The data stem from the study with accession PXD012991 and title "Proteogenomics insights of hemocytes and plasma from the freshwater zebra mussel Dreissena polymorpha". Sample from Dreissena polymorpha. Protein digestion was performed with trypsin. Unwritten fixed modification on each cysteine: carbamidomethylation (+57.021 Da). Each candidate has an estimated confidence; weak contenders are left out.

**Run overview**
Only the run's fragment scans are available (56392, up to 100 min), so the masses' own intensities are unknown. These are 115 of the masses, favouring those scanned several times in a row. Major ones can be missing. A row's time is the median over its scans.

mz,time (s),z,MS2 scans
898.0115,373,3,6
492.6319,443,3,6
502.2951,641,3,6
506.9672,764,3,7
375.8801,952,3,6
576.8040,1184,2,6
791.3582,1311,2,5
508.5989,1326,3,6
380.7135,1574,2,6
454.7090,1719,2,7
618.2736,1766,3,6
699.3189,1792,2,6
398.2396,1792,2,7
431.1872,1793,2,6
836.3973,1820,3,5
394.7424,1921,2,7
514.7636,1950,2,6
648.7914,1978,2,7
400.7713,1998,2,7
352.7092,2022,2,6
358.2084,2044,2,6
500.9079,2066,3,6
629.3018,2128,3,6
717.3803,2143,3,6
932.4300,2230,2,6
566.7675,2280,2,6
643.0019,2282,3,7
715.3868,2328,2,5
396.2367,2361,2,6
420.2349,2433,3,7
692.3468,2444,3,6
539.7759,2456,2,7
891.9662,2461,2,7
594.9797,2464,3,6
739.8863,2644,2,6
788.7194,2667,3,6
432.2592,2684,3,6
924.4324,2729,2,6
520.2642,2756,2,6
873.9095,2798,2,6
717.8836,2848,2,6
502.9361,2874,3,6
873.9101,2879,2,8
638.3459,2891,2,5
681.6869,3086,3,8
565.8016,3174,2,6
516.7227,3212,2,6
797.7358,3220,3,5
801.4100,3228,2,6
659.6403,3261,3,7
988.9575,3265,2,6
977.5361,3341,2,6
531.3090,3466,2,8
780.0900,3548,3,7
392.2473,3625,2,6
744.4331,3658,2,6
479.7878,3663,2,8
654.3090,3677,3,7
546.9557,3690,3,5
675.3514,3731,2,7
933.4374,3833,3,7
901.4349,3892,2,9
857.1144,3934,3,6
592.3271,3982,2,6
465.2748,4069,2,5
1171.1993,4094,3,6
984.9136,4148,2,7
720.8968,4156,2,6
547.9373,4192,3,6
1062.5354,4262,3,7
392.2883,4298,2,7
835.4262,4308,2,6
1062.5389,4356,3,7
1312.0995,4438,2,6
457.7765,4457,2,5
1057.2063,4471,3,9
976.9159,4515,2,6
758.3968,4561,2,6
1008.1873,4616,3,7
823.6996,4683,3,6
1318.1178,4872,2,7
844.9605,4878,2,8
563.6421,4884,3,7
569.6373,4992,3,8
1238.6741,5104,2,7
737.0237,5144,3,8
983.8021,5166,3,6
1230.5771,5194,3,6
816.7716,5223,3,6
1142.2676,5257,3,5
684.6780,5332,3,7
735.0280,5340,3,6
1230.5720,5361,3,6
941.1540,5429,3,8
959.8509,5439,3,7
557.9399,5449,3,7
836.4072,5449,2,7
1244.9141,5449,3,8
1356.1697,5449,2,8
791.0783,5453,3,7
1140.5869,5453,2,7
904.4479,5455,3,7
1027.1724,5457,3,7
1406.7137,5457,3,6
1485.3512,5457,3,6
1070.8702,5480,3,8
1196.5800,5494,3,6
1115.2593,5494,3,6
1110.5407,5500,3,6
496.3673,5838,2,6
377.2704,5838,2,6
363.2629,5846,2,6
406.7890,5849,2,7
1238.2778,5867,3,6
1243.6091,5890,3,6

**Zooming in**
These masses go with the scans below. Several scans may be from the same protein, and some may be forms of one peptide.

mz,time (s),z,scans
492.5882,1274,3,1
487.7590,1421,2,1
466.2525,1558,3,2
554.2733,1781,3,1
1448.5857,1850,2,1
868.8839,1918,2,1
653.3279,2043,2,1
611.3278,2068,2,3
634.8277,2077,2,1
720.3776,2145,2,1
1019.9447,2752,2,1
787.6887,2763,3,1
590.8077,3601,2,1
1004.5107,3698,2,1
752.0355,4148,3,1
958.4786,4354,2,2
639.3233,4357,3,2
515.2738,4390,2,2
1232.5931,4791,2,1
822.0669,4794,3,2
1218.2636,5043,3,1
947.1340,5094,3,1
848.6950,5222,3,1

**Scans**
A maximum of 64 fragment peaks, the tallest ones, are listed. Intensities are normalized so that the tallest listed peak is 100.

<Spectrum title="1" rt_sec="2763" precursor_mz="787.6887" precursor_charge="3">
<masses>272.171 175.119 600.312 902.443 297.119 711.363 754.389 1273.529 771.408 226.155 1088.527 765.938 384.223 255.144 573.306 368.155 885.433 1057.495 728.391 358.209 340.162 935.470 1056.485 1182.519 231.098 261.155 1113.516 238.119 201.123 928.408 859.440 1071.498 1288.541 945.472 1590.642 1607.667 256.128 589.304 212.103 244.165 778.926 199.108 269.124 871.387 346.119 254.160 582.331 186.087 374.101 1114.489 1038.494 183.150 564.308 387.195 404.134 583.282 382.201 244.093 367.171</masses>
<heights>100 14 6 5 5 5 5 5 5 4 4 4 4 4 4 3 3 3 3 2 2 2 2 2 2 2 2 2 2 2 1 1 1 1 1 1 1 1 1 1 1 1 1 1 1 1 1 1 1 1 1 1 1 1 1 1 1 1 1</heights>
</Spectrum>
Best hit: KPSAPTECGQGCWMK(carb)NVDPR 90%
Annotated peaks: y1 +R = 175.119; y2 +P = 272.171; y3 +D = 387.195; y5 +NV = 600.312; y6 +K(carb) = 771.408; y7 +M = 902.443; y8 +W = 1088.527; b2 +KP = 226.155; b4 +SA = 384.223; b6 +PT = 582.331; b7 +E = 711.363; b8 +C = 871.387; b9 +G = 928.408; b10 +Q = 1056.485; b11 +G = 1113.516; b12 +C = 1273.529; b14 +WM = 1590.642; y2-H2O = 254.160; y2-NH3 = 255.144; y5-NH3 = 583.282; y6-NH3 = 754.389; y7-NH3 = 885.433; y8-NH3 = 1071.498; y10-NH3 = 1288.541; b6-H2O = 564.308; int GQ = 186.087; int PT = 199.108; int TE = 231.098; int PSA-H2O = 238.119; int PSA = 256.128; int CGQ = 346.119

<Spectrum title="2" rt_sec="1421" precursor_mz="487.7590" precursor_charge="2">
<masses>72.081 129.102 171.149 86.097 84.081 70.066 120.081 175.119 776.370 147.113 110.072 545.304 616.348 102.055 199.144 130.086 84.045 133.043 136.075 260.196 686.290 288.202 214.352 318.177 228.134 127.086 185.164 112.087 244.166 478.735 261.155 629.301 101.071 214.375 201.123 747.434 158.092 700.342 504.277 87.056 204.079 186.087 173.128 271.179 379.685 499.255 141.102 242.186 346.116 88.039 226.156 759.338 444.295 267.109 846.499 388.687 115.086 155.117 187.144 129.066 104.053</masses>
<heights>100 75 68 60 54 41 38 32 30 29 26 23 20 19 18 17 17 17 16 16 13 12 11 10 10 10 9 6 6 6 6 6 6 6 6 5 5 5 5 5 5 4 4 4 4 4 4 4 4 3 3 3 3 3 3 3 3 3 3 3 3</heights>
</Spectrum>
Best hit: VVCAGGLGNK 99%
Annotated peaks: y1 +K = 147.113; y2 +N = 261.155; y3 +G = 318.177; y6 +GGL = 545.304; y8 +CA = 776.370; y8 2+ = 388.687; b2 +VV = 199.144; y1-H2O = 129.102; y1-NH3 = 130.086; y8-NH3 = 759.338; a2 = 171.149; int AG-CO = 101.071; int AG = 129.066; int AGG = 186.087; int GGL = 228.134; int CAGG = 346.116; Imm-V = 72.081; Imm-K-NH3 = 84.081; Imm-L/I = 86.097; Imm-N = 87.056; Imm-C(cam) = 133.043

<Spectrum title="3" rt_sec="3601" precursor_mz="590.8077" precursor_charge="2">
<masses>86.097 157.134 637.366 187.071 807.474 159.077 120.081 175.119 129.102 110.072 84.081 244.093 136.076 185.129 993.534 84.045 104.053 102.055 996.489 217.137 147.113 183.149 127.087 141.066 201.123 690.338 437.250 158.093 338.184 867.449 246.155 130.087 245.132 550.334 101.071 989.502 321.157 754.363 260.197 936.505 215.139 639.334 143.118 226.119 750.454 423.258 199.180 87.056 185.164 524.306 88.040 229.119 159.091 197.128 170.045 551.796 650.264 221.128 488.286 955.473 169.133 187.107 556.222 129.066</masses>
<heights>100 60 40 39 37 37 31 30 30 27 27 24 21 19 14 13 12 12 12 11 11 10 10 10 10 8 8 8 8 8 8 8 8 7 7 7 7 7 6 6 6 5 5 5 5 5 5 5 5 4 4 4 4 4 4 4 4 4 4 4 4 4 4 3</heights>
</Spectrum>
Best hit: AIELDDTYLK 99%
Annotated peaks: y1 +K = 147.113; y2 +L = 260.197; y3 +Y = 423.258; y4 +T = 524.306; y5 +D = 639.334; y6 +D = 754.363; y7 +L = 867.449; y8 +E = 996.489; b2 +AI = 185.129; y1-H2O = 129.102; y1-NH3 = 130.087; a2 = 157.134; Imm-E-H2O = 84.045; Imm-K-NH3 = 84.081; Imm-L/I = 86.097; Imm-D = 88.040; Imm-E = 102.055; Imm-Y = 136.076
Likely interfering peptide: DAGEGISLVYR [z=2] - y1 = 175.119; b2 = 187.071; b3 = 244.093; y2 = 338.184; y3 = 437.250; y4 = 550.334; y5 = 637.366; y6 = 750.454; y7 = 807.474; y9 = 993.534

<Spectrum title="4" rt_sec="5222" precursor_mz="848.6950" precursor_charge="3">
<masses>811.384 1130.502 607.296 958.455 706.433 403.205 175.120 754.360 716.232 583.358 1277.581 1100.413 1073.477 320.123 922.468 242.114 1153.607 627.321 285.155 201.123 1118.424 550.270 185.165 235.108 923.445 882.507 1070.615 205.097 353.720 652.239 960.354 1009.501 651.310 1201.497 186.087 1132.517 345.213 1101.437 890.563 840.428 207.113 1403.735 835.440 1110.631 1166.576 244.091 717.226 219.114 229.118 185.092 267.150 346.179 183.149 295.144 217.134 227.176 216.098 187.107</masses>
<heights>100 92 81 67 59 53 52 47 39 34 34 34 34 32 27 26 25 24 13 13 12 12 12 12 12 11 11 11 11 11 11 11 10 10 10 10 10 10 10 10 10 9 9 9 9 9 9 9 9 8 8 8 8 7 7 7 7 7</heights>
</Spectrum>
Best hit: SDM(ox)GGHDPFASFFGDFGFGFGGGGR via the M+2 peak 98%
Annotated peaks: y1 +R = 175.120; y4 +GGG = 346.179; y5 +G = 403.205; y6 +F = 550.270; y7 +G = 607.296; y8 +F = 754.360; y9 +G = 811.384; y10 +F = 958.455; y11 +D = 1073.477; y12 +G = 1130.502; y13 +F = 1277.581; b7 = 716.232; b9 +PF = 960.354; b11 +AS = 1118.424; b11-H2O = 1100.413; b12-CH4SO = 1201.497; int FG = 205.097; int SF-CO = 207.113; int FA = 219.114; int SF = 235.108; int FF-CO = 267.150; int FF = 295.144; int FGD = 320.123

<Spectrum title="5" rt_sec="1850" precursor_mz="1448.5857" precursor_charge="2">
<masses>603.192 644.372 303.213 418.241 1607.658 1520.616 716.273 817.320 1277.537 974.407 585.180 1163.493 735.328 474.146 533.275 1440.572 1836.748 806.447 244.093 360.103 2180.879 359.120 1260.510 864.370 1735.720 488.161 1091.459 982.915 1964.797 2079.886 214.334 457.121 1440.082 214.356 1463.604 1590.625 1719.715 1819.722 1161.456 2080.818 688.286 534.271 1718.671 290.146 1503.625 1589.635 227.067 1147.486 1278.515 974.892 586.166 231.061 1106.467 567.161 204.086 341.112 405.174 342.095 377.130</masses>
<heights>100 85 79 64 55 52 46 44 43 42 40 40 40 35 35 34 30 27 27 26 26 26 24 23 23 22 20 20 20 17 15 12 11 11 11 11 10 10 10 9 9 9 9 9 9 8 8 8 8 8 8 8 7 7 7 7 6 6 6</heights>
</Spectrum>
Best hit: (ac)-SDDQDITDQTQSGGENGNQESDDDRK 99%
Annotated peaks: y2 +RK = 303.213; y3 +D = 418.241; y4 +D = 533.275; y6 +SD = 735.328; y7 +E = 864.370; y9 +NQ = 1106.467; y10 +G = 1163.493; y11 +N = 1277.537; y13 +GE = 1463.604; y14 +G = 1520.616; y15 +S = 1607.658; y16 +Q = 1735.720; y17 +T = 1836.748; y18 +Q = 1964.797; y18 2+ = 982.915; y20 +TD = 2180.879; y21 2+ +I = 1147.486; b3 +(ac)-SDD = 360.103; b4 +Q = 488.161; b5 +D = 603.192; b6 +I = 716.273; b7 +T = 817.320; b10 +DQT = 1161.456; y8-H2O = 974.407; y11-NH3 = 1260.510; y15-H2O = 1589.635; y15-NH3 = 1590.625; y16-NH3 = 1718.671; y17-NH3 = 1819.722; b2-H2O = 227.067; b3-H2O = 342.095; b5-H2O = 585.180; b5-NH3 = 586.166; precursor-NH3 2+ = 1440.082; int DD = 231.061; int DQ = 244.093; int DDQ = 359.120; int DDQD = 474.146; precursor-NH3 2+ M+1 = 1440.572

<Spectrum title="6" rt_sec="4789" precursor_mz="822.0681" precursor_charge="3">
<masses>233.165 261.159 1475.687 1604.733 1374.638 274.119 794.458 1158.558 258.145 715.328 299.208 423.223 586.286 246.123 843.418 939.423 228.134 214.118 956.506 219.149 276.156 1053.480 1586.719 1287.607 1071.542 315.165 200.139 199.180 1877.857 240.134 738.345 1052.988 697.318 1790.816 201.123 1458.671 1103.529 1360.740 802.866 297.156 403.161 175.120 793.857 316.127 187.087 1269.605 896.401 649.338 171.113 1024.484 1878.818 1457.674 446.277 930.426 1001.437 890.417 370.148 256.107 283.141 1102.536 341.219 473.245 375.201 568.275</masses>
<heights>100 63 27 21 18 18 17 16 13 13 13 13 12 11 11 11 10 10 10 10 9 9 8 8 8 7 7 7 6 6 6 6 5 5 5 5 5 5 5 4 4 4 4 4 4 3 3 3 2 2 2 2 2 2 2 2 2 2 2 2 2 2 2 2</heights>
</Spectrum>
Best hit: LFVGGISWETSESDLKEYFEK 99%
Annotated peaks: y2 +EK = 276.156; y3 +F = 423.223; y4 +Y = 586.286; y5 +E = 715.328; y6 +K = 843.418; y7 +L = 956.506; y8 +D = 1071.542; y9 +S = 1158.558; y10 +E = 1287.607; y11 +S = 1374.638; y12 +T = 1475.687; y12 2+ = 738.345; y13 +E = 1604.733; y13 2+ = 802.866; y14 +W = 1790.816; y15 +S = 1877.857; y15 2+ = 939.423; y17 2+ +GI = 1024.484; y18 2+ +G = 1052.988; y19 2+ +V = 1102.536; b2 +LF = 261.159; y2-H2O = 258.145; y4-H2O = 568.275; y5-H2O = 697.318; y10-H2O = 1269.605; y12-H2O = 1457.674; y12-NH3 = 1458.671; y13-H2O = 1586.719; y13-H2O 2+ = 793.857; y15-H2O 2+ = 930.426; a2 = 233.165; int GI = 171.113; int IS = 201.123; int VGG = 214.118; int GGI = 228.134; int SW-CO = 246.123; int SW-H2O = 256.107; int SW = 274.119; int GGIS = 315.165; int WE = 316.127; int SWE = 403.161

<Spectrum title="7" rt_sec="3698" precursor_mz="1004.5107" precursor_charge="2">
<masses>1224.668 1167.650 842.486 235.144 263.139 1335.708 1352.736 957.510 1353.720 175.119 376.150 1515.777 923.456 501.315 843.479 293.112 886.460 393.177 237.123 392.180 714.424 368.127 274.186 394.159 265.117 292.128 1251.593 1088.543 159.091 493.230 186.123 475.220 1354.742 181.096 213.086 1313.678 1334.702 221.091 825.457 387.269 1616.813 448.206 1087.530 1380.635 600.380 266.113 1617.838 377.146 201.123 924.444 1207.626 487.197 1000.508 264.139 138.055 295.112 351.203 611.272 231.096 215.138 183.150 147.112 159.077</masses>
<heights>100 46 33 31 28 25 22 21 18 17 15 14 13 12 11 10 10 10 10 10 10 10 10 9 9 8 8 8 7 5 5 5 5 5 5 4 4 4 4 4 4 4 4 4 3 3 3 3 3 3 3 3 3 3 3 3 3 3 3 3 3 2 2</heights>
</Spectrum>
Best hit: VYETYQGPIDQNVNLVR 99%
Annotated peaks: y1 +R = 175.119; y2 +V = 274.186; y3 +L = 387.269; y4 +N = 501.315; y5 +V = 600.380; y6 +N = 714.424; y7 +Q = 842.486; y8 +D = 957.510; y10 +PI = 1167.650; y11 +G = 1224.668; y12 +Q = 1352.736; y13 +Y = 1515.777; y14 +T = 1616.813; b2 +VY = 263.139; b3 +E = 392.180; b4 +T = 493.230; y7-NH3 = 825.457; y11-NH3 = 1207.626; y12-H2O = 1334.702; y12-NH3 = 1335.708; b4-H2O = 475.220; a2 = 235.144; int ET-H2O = 213.086; int ET = 231.096; int TY-CO = 237.123; int TY = 265.117; int YQ = 292.128; int YE = 293.112; int YET-H2O = 376.150; int TYQ = 393.177; int YET = 394.159

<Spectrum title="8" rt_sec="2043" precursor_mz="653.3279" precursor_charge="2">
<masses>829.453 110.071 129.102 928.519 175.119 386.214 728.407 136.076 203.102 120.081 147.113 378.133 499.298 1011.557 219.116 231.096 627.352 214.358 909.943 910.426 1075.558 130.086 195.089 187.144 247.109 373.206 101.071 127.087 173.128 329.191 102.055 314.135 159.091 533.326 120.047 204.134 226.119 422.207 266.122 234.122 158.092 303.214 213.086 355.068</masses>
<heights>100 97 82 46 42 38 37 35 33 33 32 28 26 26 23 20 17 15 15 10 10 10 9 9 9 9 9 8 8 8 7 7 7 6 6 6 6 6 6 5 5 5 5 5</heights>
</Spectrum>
Best hit: TEM(ox)VTTQLGPGR 99%
Annotated peaks: y1 +R = 175.119; y3 +PG = 329.191; y4 +G = 386.214; y5 +L = 499.298; y6 +Q = 627.352; y7 +T = 728.407; y8 +T = 829.453; y9 +V = 928.519; y10 +M(ox) = 1075.558; b2 +TE = 231.096; b3 +M(ox) = 378.133; y1-NH3 = 158.092; y10-CH4SO = 1011.557; b2-H2O = 213.086; b3-CH4SO = 314.135; a2 = 203.102; int M(ox)V-CO = 219.116; int M(ox)V = 247.109; Imm-Q = 101.071; Imm-E = 102.055

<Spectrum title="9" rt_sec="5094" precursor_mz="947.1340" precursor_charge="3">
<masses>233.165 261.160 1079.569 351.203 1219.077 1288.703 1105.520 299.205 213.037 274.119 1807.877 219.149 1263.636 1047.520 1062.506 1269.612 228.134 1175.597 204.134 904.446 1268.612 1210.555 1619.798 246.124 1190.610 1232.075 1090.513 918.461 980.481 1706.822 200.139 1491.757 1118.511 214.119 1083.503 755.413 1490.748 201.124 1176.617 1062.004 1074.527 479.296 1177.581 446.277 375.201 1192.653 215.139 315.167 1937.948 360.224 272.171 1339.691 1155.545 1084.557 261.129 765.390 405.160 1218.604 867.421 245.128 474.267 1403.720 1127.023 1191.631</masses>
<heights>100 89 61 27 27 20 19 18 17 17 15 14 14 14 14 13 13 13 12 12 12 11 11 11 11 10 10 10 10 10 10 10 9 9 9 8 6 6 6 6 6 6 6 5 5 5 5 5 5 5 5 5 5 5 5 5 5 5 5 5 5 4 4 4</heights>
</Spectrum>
Best hit: none found

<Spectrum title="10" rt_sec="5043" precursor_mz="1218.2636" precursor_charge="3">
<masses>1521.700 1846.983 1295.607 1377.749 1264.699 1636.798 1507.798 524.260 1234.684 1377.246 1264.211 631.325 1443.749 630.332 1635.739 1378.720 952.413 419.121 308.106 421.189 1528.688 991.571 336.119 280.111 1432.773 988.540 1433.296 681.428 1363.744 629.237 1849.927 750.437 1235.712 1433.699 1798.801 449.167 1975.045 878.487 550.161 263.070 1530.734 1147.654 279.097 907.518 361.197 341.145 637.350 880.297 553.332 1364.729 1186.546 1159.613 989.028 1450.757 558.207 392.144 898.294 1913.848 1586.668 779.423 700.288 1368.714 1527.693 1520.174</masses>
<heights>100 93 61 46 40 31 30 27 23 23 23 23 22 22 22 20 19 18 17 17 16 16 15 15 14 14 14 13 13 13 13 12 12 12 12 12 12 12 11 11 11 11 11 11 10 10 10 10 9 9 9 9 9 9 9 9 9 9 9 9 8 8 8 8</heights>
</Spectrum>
Best hit: DM(ox)SSMSDQPEPLTLQKPIEGSESGVLQLIYWR via the M+2 peak 65%; alternatively DM(ox)SSMSDQPEPLTLQ(deam)KPIEGSESGVLQLIYWR via the M+1 peak 30%
The extra dalton could be deamidation or an isotope peak.
Annotated peaks, assuming the first: y2 +WR = 361.197; y3 +Y = 524.260; y4 +I = 637.350; y5 +L = 750.437; y6 +Q = 878.487; y7 +L = 991.571; y9 +GV = 1147.654; y10 +S = 1234.684; y11 +E = 1363.744; y12 +S = 1450.757; y13 +G = 1507.798; y16 +PIE = 1846.983; y17 +K = 1975.045; y22 2+ = 1264.211; y24 2+ +PE = 1377.246; b2 +DM(ox) = 263.070; b8 = 898.294; y12-H2O = 1432.773; y24-NH3 2+ = 1368.714; b4-H2O = 419.121; b5-H2O = 550.161; b8-H2O = 880.297; b30-H2O 2+ = 1636.798; int DQP = 341.145; int PLTLQ = 553.332; int PLTLQK = 681.428; y24 2+ M+1 = 1377.749

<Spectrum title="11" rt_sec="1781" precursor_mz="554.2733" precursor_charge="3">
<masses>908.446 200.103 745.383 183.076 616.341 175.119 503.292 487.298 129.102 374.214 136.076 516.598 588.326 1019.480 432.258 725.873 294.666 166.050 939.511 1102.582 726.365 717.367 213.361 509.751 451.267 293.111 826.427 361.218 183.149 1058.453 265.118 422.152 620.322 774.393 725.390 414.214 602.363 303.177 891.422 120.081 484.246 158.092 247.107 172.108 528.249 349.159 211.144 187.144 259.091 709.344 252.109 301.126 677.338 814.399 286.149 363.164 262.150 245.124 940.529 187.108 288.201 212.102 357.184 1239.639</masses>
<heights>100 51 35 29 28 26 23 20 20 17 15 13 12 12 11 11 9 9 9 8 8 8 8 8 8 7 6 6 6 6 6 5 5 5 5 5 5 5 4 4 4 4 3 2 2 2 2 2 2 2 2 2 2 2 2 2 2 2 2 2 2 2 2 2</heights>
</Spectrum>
Best hit: IYHNQADTDVAAVSR via the M+1 peak 99%
Annotated peaks: y1 +R = 175.119; y2 +S = 262.150; y3 +V = 361.218; y4 +A = 432.258; y5 +A = 503.292; y6 +V = 602.363; b3 +IYH = 414.214; b4 +N = 528.249; b9 = 1058.453; y1-NH3 = 158.092; y2-NH3 = 245.124; y3-H2O 2+ = 172.108; b6-H2O = 709.344; Imm-Y = 136.076

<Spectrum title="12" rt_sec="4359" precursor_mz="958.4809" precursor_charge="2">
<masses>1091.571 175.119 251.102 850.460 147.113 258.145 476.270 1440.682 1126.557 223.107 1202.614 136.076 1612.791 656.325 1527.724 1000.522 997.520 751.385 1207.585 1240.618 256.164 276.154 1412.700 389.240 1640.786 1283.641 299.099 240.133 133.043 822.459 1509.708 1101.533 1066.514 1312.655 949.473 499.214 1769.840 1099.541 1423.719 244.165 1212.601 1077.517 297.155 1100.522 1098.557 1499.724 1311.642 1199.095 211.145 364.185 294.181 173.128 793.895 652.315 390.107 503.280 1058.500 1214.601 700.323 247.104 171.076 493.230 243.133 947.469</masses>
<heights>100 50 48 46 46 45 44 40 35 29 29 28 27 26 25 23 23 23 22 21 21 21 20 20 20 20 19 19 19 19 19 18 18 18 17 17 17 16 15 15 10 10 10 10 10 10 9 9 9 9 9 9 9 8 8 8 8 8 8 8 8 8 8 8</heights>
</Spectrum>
Best hit: SRGFGFVVFENAESLEK 99%
Annotated peaks: y1 +K = 147.113; y2 +E = 276.154; y3 +L = 389.240; y4 +S = 476.270; y9 = 1066.514; b6 = 652.315; b7 +V = 751.385; b8 +V = 850.460; b9 +F = 997.520; b10 +E = 1126.557; b11 +N = 1240.618; b12 +A = 1311.642; b12 2+ = 656.325; b13 +E = 1440.682; b14 +S = 1527.724; b15 +L = 1640.786; b16 +E = 1769.840; y2-H2O = 258.145; b14-H2O = 1509.708; a8 = 822.459; a12 = 1283.641; a14 = 1499.724; precursor-H2O 2+ = 949.473; int LE = 243.133
Likely interfering peptide: SYIEGFQPSQADTVVFK [z=2] - b2 = 251.102; y2 = 294.181; b3 = 364.185; b4 = 493.230; y10 = 1091.571; y13 = 1423.719

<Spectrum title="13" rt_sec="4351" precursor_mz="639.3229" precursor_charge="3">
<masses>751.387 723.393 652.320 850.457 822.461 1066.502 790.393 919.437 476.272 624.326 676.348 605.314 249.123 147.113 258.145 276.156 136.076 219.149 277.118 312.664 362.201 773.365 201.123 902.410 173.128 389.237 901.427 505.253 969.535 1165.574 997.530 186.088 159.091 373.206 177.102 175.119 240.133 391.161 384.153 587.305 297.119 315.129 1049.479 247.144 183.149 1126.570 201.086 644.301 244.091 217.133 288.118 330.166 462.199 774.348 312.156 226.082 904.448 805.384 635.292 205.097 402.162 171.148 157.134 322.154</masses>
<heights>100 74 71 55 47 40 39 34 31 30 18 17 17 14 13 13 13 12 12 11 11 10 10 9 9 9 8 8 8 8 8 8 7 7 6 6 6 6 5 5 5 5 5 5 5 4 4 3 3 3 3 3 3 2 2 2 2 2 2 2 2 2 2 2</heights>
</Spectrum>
The same neutral mass as scan 12, at another charge and at about the same time. Shared peaks include scan 12's b8, b9, b10, y1, y2, y3, y4 and y9.
Best hit: SRGFGFVVFENAESLEK 99%
Annotated peaks: y1 +K = 147.113; y2 +E = 276.156; y3 +L = 389.237; y4 +S = 476.272; y5 +E = 605.314; y6 +A = 676.348; y7 +N = 790.393; y8 +E = 919.437; y9 +F = 1066.502; y10 +V = 1165.574; b5 = 505.253; b6 +F = 652.320; b7 +V = 751.387; b8 +V = 850.457; b9 +F = 997.530; b10 +E = 1126.570; y2-H2O = 258.145; y5-H2O = 587.305; y6-NH3 2+ = 330.166; y7-NH3 = 773.365; y8-H2O = 901.427; y8-NH3 = 902.410; y9-NH3 = 1049.479; b6-NH3 = 635.292; a6 = 624.326; a7 = 723.393; a8 = 822.461; a9 = 969.535; int SL-CO = 173.128; int GF-CO = 177.102; int NA = 186.088; int AE = 201.086; int SL = 201.123; int GF = 205.097; int FV-CO = 219.149; int EN-H2O = 226.082; int EN = 244.091; int FV = 247.144; int FE-CO = 249.123; int FE = 277.118; int AES = 288.118; int ENA-H2O = 297.119; int ENA = 315.129; int FEN = 391.161; int NAES = 402.162; int FENA = 462.199

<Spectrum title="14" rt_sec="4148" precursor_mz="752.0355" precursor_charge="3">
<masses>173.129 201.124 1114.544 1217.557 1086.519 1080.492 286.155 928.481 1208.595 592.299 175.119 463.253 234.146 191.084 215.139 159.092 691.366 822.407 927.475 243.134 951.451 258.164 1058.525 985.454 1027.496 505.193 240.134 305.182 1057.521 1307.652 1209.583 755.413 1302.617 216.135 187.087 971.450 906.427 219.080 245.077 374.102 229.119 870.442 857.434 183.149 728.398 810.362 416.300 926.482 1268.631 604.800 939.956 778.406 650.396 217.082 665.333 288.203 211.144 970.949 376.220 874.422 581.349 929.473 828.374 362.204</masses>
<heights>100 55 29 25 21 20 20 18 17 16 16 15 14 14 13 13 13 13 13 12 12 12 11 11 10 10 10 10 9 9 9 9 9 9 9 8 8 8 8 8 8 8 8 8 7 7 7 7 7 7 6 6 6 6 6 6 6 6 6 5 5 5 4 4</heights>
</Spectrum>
Best hit: SLLEM(ox)DLEVKEEMVESAASK 99%
Annotated peaks: y2 +SK = 234.146; y3 +A = 305.182; y4 +A = 376.220; y5 +S = 463.253; y6 +E = 592.299; y7 +V = 691.366; y8 +M = 822.407; y9 +E = 951.451; y10 +E = 1080.492; y11 +K = 1208.595; y11 2+ = 604.800; y12 +V = 1307.652; y16 2+ = 906.427; y17 2+ +E = 970.949; y18 2+ +L = 1027.496; b2 +SL = 201.124; b16 2+ = 939.956; y2-H2O = 216.135; a2 = 173.129; int LE-CO = 215.139; int ES = 217.082; int DL = 229.119; int LE = 243.134; y17 2+ M+1 = 971.450

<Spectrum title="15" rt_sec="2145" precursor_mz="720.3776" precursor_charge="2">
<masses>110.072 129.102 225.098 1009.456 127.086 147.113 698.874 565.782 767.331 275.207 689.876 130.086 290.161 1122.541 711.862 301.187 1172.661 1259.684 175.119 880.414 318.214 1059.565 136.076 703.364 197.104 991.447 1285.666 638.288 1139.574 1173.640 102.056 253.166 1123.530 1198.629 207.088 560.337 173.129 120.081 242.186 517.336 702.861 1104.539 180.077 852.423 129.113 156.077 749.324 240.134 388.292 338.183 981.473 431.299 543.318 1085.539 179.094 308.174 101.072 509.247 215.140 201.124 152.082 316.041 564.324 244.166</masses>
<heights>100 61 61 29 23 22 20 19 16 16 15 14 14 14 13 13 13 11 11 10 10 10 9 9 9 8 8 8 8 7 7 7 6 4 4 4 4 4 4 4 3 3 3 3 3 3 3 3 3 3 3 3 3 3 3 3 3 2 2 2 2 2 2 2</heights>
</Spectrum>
Best hit: HSLGNEEIEIK(carb)K 90%
Annotated peaks: y1 +K = 147.113; y2 +K(carb) = 318.214; y3 +I = 431.299; y4 +E = 560.337; b2 +HS = 225.098; b3 +L = 338.183; b5 +GN = 509.247; b6 +E = 638.288; b7 +E = 767.331; b8 +I = 880.414; b9 +E = 1009.456; b10 +I = 1122.541; y1-H2O = 129.102; y1-NH3 = 130.086; y2-NH3 = 301.187; y4-NH3 = 543.318; y9-NH3 = 1085.539; y10-NH3 = 1198.629; y11-NH3 = 1285.666; b2-H2O = 207.088; b7-H2O = 749.324; b9-H2O = 991.447; b10-H2O = 1104.539; a2 = 197.104; a8 = 852.423; precursor-NH3 2+ = 711.862; int SL-CO = 173.129; int SL = 201.124; Imm-E = 102.056; Imm-H = 110.072

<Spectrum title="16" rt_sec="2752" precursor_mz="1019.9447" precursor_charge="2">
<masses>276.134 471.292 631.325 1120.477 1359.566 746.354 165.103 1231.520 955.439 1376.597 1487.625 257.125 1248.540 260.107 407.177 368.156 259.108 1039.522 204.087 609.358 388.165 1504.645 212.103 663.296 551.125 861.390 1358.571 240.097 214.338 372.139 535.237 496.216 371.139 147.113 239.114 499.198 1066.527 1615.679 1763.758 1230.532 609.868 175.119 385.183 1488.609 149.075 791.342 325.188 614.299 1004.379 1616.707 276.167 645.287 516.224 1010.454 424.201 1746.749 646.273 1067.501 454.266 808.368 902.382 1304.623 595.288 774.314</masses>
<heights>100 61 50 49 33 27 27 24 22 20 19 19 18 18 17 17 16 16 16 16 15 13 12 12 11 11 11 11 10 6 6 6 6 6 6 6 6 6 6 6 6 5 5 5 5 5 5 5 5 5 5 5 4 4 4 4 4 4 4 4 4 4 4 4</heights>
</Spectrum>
Best hit: FQMQQQQVCDDCPNIK 99%
Annotated peaks: y1 +K = 147.113; y4 +PNI = 471.292; y5 +C = 631.325; y6 +D = 746.354; y7 +D = 861.390; y9 +VC = 1120.477; y10 +Q = 1248.540; y11 +Q = 1376.597; y12 +Q = 1504.645; y14 +MQ = 1763.758; b2 +FQ = 276.134; b3 +M = 407.177; b4 +Q = 535.237; b5 +Q = 663.296; b6 +Q = 791.342; y4-NH3 = 454.266; y5-NH3 = 614.299; y8-NH3 = 1004.379; y10-H2O = 1230.532; y10-NH3 = 1231.520; y11-H2O = 1358.571; y11-NH3 = 1359.566; y12-NH3 = 1487.625; y13-NH3 = 1615.679; y14-NH3 = 1746.749; b2-NH3 = 259.108; b5-H2O = 645.287; b5-NH3 = 646.273; b6-NH3 = 774.314; b7-NH3 = 902.382; int PN = 212.103; int QQ = 257.125; int QM = 260.107; int PNI = 325.188; int QQQ = 385.183; int QMQ = 388.165; int QMQQ = 516.224; int CDDC = 551.125

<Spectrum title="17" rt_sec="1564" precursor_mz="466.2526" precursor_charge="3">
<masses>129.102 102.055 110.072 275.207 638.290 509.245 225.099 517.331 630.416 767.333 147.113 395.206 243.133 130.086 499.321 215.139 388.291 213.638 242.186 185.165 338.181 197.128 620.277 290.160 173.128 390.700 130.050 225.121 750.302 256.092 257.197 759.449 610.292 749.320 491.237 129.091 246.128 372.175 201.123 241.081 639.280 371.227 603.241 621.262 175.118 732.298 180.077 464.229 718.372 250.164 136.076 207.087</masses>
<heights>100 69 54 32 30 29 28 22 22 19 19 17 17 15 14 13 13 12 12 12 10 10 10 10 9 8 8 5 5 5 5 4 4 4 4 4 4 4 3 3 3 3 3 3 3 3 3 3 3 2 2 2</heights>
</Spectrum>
Compared with scan 15, the neutral mass is about 43.00 Da lighter. The peaks in common include scan 15's b2, b3, b5, b6, b7 and y1. Shifted by that mass: scan 15's y2 to 275.207, y3 to 388.291, y4 to 517.331.
Best hit: HSLGNEEIEIKK 99%
Annotated peaks: y1 +K = 147.113; y2 +K = 275.207; y3 +I = 388.291; y4 +E = 517.331; y5 +I = 630.416; y6 +E = 759.449; b2 +HS = 225.099; b3 +L = 338.181; b4 +G = 395.206; b5 +N = 509.245; b6 +E = 638.290; b7 +E = 767.333; y1-H2O = 129.102; y1-NH3 = 130.086; y2-H2O = 257.197; y4-H2O = 499.321; y4-H2O 2+ = 250.164; y6-H2O 2+ = 371.227; b2-H2O = 207.087; b5-H2O = 491.237; b6-H2O = 620.277; b6-NH3 = 621.262; b7-H2O = 749.320; b7-NH3 = 750.302; a6 = 610.292; int SL-CO = 173.128; int SL = 201.123; int EI-CO = 215.139; int EI-H2O = 225.121; int IK = 242.186; int EI = 243.133; int EEI = 372.175; Imm-E = 102.055; Imm-H = 110.072

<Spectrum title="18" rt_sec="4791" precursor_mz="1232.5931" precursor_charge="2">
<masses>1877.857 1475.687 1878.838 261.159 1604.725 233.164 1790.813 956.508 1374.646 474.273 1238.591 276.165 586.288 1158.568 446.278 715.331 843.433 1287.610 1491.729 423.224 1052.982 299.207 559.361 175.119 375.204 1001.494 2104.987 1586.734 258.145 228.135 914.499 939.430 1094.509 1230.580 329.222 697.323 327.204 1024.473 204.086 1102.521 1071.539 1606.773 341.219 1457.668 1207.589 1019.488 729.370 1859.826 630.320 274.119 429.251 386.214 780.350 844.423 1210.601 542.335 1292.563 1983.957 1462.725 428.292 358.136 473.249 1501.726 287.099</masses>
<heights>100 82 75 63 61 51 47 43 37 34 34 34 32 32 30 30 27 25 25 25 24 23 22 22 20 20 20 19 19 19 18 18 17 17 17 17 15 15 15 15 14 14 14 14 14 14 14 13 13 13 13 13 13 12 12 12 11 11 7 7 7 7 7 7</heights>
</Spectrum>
The same neutral mass as scan 6, in a different charge state and at about the same time. Shared peaks include scan 6's y12, y13, y14, y15, y15 2+, y17 2+, y18 2+ and y19 2+.
Best hit: LFVGGISWETSESDLKEYFEK 90%
Annotated peaks: y3 +FEK = 423.224; y4 +Y = 586.288; y5 +E = 715.331; y6 +K = 843.433; y7 +L = 956.508; y8 +D = 1071.539; y9 +S = 1158.568; y10 +E = 1287.610; y11 +S = 1374.646; y12 +T = 1475.687; y13 +E = 1604.725; y14 +W = 1790.813; y15 +S = 1877.857; y15 2+ = 939.430; y17 2+ +GI = 1024.473; y18 +G = 2104.987; y18 2+ = 1052.982; y19 2+ +V = 1102.521; b2 +LF = 261.159; b5 +VGG = 474.273; y2-H2O = 258.145; y5-H2O = 697.323; y12-H2O = 1457.668; y13-H2O = 1586.734; y15-H2O = 1859.826; a2 = 233.164; a5 = 446.278; int GGI = 228.135; int SW = 274.119; int VGGI = 327.204

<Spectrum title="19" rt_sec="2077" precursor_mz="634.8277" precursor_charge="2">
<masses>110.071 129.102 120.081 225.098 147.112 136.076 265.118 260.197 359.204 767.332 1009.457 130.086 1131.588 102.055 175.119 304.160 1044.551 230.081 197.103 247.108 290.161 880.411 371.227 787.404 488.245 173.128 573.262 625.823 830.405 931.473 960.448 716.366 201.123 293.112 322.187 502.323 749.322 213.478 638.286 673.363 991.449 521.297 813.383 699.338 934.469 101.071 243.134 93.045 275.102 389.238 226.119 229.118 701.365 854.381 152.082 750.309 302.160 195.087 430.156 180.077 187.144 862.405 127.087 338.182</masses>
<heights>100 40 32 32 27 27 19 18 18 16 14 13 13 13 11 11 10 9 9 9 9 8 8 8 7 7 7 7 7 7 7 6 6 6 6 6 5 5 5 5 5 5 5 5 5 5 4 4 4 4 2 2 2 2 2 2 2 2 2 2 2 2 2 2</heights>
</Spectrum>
Relative to scan 17, this peptide measures about 128.10 Da lighter. Recurring here: that scan's b2, b3, b6, b7 and y1. Shifted by that mass: that scan's y3 to 260.197 (y2 here), y4 to 389.238 (y3 here), y5 to 502.323 (y4 here).
Best hit: HSLGNEEIEIK 99%
Annotated peaks: y1 +K = 147.112; y2 +I = 260.197; y3 +E = 389.238; y4 +I = 502.323; y8 = 931.473; y9 +L = 1044.551; y10 +S = 1131.588; b2 +HS = 225.098; b3 +L = 338.182; b6 +GNE = 638.286; b7 +E = 767.332; b8 +I = 880.411; b9 +E = 1009.457; y1-H2O = 129.102; y1-NH3 = 130.086; y3-H2O = 371.227; b7-H2O = 749.322; b7-NH3 = 750.309; b8-H2O = 862.405; b9-H2O = 991.449; a2 = 197.103; precursor-H2O 2+ = 625.823; int SL-CO = 173.128; int SL = 201.123; int EI = 243.134; int GNEE = 430.156; Imm-E = 102.055; Imm-H = 110.071

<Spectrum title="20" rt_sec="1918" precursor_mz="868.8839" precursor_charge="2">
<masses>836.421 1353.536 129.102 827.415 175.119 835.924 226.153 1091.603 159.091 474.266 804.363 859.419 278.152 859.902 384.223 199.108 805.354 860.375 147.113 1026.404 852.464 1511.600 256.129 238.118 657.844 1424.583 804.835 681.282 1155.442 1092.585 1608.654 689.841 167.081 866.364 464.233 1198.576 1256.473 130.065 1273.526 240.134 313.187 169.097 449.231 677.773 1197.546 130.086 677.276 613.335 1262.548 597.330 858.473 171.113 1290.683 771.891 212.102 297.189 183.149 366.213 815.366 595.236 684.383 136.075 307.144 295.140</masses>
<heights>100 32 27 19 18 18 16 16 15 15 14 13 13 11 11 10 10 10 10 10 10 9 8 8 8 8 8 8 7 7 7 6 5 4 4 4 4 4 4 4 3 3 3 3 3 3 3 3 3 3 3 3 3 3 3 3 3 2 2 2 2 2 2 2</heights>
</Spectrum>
Against scan 1, the neutral mass is about 624.29 Da lighter. Recurring here: scan 1's b2, b4 and b12. Moved by the same mass: that scan's y6 to 147.113 (y1 here), y7 to 278.152 (y2 here), y8 to 464.233 (y3 here).
Best hit: KPSAPTECGQGCWMK 99%
Annotated peaks: y1 +K = 147.113; y2 +M = 278.152; y3 +W = 464.233; y5 +GC = 681.282; y7 +GQ = 866.364; y8 +C = 1026.404; y9 +E = 1155.442; y10 +T = 1256.473; y11 +P = 1353.536; y11 2+ = 677.276; y12 +A = 1424.583; y13 +S = 1511.600; y14 +P = 1608.654; y14 2+ = 804.835; b2 +KP = 226.153; b3 +S = 313.187; b4 +A = 384.223; b12 = 1273.526; y1-H2O = 129.102; y1-NH3 = 130.086; b4-H2O = 366.213; precursor-NH3 2+ = 860.375; int PSA-H2O = 238.118; int PSA = 256.129; Imm-W = 159.091; y11 2+ M+1 = 677.773

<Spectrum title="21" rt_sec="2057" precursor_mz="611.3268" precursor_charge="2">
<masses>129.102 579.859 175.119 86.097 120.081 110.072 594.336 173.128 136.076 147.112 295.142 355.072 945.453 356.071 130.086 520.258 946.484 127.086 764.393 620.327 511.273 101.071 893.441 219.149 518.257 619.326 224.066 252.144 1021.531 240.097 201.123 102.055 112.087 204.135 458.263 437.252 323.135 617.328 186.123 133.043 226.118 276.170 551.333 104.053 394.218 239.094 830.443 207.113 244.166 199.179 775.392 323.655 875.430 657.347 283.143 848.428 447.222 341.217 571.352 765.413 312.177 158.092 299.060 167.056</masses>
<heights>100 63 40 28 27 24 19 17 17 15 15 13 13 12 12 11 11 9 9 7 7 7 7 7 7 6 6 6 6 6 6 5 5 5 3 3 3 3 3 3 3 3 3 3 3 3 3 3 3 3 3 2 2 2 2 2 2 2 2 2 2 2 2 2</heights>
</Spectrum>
Best hit: SLKEFVANEGK 99%
Annotated peaks: y1 +K = 147.112; y2 +G = 204.135; y4 +NE = 447.222; y5 +A = 518.257; y6 +V = 617.328; y7 +F = 764.393; y8 +E = 893.441; y9 +K = 1021.531; y9 2+ = 511.273; b2 +SL = 201.123; b4 +KE = 458.263; y1-H2O = 129.102; y1-NH3 = 130.086; y2-H2O = 186.123; y8-H2O = 875.430; a2 = 173.128; Imm-L/I = 86.097; Imm-E = 102.055; Imm-F = 120.081

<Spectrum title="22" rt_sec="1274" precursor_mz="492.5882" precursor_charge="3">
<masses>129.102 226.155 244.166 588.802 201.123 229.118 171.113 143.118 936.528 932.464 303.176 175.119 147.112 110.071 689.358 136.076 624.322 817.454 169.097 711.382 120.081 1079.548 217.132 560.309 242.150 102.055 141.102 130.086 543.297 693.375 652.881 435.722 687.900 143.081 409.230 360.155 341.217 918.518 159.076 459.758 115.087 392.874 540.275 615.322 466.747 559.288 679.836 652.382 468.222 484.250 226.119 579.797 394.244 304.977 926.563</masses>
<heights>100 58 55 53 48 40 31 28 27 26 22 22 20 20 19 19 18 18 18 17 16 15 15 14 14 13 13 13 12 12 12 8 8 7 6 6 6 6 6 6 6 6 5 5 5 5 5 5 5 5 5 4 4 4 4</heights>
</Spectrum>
Best hit: VEAPFDKEKEQR 99%
Annotated peaks: y1 +R = 175.119; y2 +Q = 303.176; y4 +KE = 560.309; y5 +E = 689.358; y6 +K = 817.454; y6 2+ = 409.230; y7 2+ +D = 466.747; y8 +F = 1079.548; y8 2+ = 540.275; y9 2+ +P = 588.802; y9 3+ = 392.874; y10 2+ +A = 624.322; b2 +VE = 229.118; y9-H2O 2+ = 579.797; y10-H2O 2+ = 615.322; y11-H2O 2+ = 679.836; a2 = 201.123; int PFD = 360.155; Imm-E = 102.055; Imm-F = 120.081
Likely interfering peptide: VAAAPKPKPAPAMPK [z=3] - y1 = 147.112; b2 = 171.113; b3 = 242.150; y2 = 244.166; y5 = 543.297; y7 = 711.382; y9 = 936.528

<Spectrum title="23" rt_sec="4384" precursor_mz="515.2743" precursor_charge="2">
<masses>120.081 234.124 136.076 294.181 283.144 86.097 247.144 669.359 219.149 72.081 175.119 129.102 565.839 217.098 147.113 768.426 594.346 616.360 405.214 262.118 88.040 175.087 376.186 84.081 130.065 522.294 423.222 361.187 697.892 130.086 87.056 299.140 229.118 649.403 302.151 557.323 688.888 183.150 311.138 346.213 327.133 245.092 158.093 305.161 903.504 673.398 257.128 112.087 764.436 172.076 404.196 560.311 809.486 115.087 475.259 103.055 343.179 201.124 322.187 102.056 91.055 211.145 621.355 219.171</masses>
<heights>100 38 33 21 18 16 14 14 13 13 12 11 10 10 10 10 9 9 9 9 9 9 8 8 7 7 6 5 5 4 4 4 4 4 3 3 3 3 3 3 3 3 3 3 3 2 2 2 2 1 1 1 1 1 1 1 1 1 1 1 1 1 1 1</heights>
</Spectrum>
Best hit: NFVFVEFK 99%
Annotated peaks: y1 +K = 147.113; y2 +F = 294.181; y3 +E = 423.222; y4 +V = 522.294; y5 +F = 669.359; y6 +V = 768.426; b2 +NF = 262.118; b3 +V = 361.187; y1-H2O = 129.102; y1-NH3 = 130.086; y3-H2O = 405.214; b2-NH3 = 245.092; b3-H2O = 343.179; a1 = 87.056; a2 = 234.124; int VE-CO = 201.124; int FV-CO = 219.149; int VE = 229.118; int FV = 247.144; int VFV = 346.213; int FVE = 376.186; Imm-V = 72.081; Imm-K-NH3 = 84.081; Imm-E = 102.056; Imm-F = 120.081

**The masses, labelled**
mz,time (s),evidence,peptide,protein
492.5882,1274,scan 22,VEAPFDKEKEQR,RRM domain-containing protein (A0A9D4DFQ5)
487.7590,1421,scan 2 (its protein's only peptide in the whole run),VVCAGGLGNK,Uncharacterized protein (A0A9D4N1W0) (rests on one peptide)
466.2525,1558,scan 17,HSLGNEEIEIKK,RRM domain-containing protein (A0A9D4DFQ5)
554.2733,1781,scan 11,IYHNQADTDVAAVSR via the M+1 peak,NEDD8-activating enzyme E1 regulatory subunit (A0A9D4HKP9)
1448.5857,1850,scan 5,(ac)-SDDQDITDQTQSGGENGNQESDDDRK,RRM domain-containing protein (A0A9D4DFQ5)
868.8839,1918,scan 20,KPSAPTECGQGCWMK,Reticulon-like protein (A0A9D4L6V8)
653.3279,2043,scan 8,TEM(ox)VTTQLGPGR,J domain-containing protein (A0A9D4DJU5)
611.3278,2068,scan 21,SLKEFVANEGK,NEDD8-activating enzyme E1 regulatory subunit (A0A9D4HKP9)
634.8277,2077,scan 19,HSLGNEEIEIK,RRM domain-containing protein (A0A9D4DFQ5)
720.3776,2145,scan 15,HSLGNEEIEIK(carb)K,RRM domain-containing protein (A0A9D4DFQ5)
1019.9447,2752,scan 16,FQMQQQQVCDDCPNIK,J domain-containing protein (A0A9D4DJU5)
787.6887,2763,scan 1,KPSAPTECGQGCWMK(carb)NVDPR,Reticulon-like protein (A0A9D4L6V8)
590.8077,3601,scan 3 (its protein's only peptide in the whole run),AIELDDTYLK,J domain-containing protein (A0A9D4DJ97) (rests on one peptide)
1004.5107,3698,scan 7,VYETYQGPIDQNVNLVR,Reticulon-like protein (A0A9D4L6V8)
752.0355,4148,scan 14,SLLEM(ox)DLEVKEEMVESAASK,Reticulon-like protein (A0A9D4L6V8)
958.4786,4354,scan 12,SRGFGFVVFENAESLEK,RRM domain-containing protein (A0A9D4DFQ5)
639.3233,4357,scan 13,SRGFGFVVFENAESLEK,RRM domain-containing protein (A0A9D4DFQ5)
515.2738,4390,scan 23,NFVFVEFK,RRM domain-containing protein (A0A9D4DFQ5)
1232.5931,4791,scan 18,LFVGGISWETSESDLKEYFEK,RRM domain-containing protein (A0A9D4DFQ5)
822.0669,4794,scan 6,LFVGGISWETSESDLKEYFEK,RRM domain-containing protein (A0A9D4DFQ5)
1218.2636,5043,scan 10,DM(ox)SSMSDQPEPLTLQKPIEGSESGVLQLIYWR via the M+2 peak (uncertain),Reticulon-like protein (A0A9D4L6V8)
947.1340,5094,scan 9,no label,-
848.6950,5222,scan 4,SDM(ox)GGHDPFASFFGDFGFGFGGGGR via the M+2 peak,J domain-containing protein (A0A9D4DJU5)

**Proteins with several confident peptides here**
- Scans 1, 7, 10, 14 and 20: 5 peptides of Reticulon-like protein (DPMN_095637, A0A9D4L6V8). These scans cover residues 104-155, 218-237 and 297-313 of its 337 residues.
- Scans 4, 8 and 16: 3 peptides of J domain-containing protein (DPMN_184562, A0A9D4DJU5). These scans cover residues 98-122 and 173-200 of its 411 residues.
- Scans 5, 6, 12, 13, 15, 17, 18, 19, 22 and 23: 7 peptides of RRM domain-containing protein (DPMN_181670, A0A9D4DFQ5). These scans cover residues 2-48, 66-82, 143-154, 156-163 and 183-194 of its 333 residues.
- Scans 11 and 21: 2 peptides of NEDD8-activating enzyme E1 regulatory subunit (DPMN_065054, A0A9D4HKP9). These scans cover residues 311-321 and 346-360 of its 535 residues.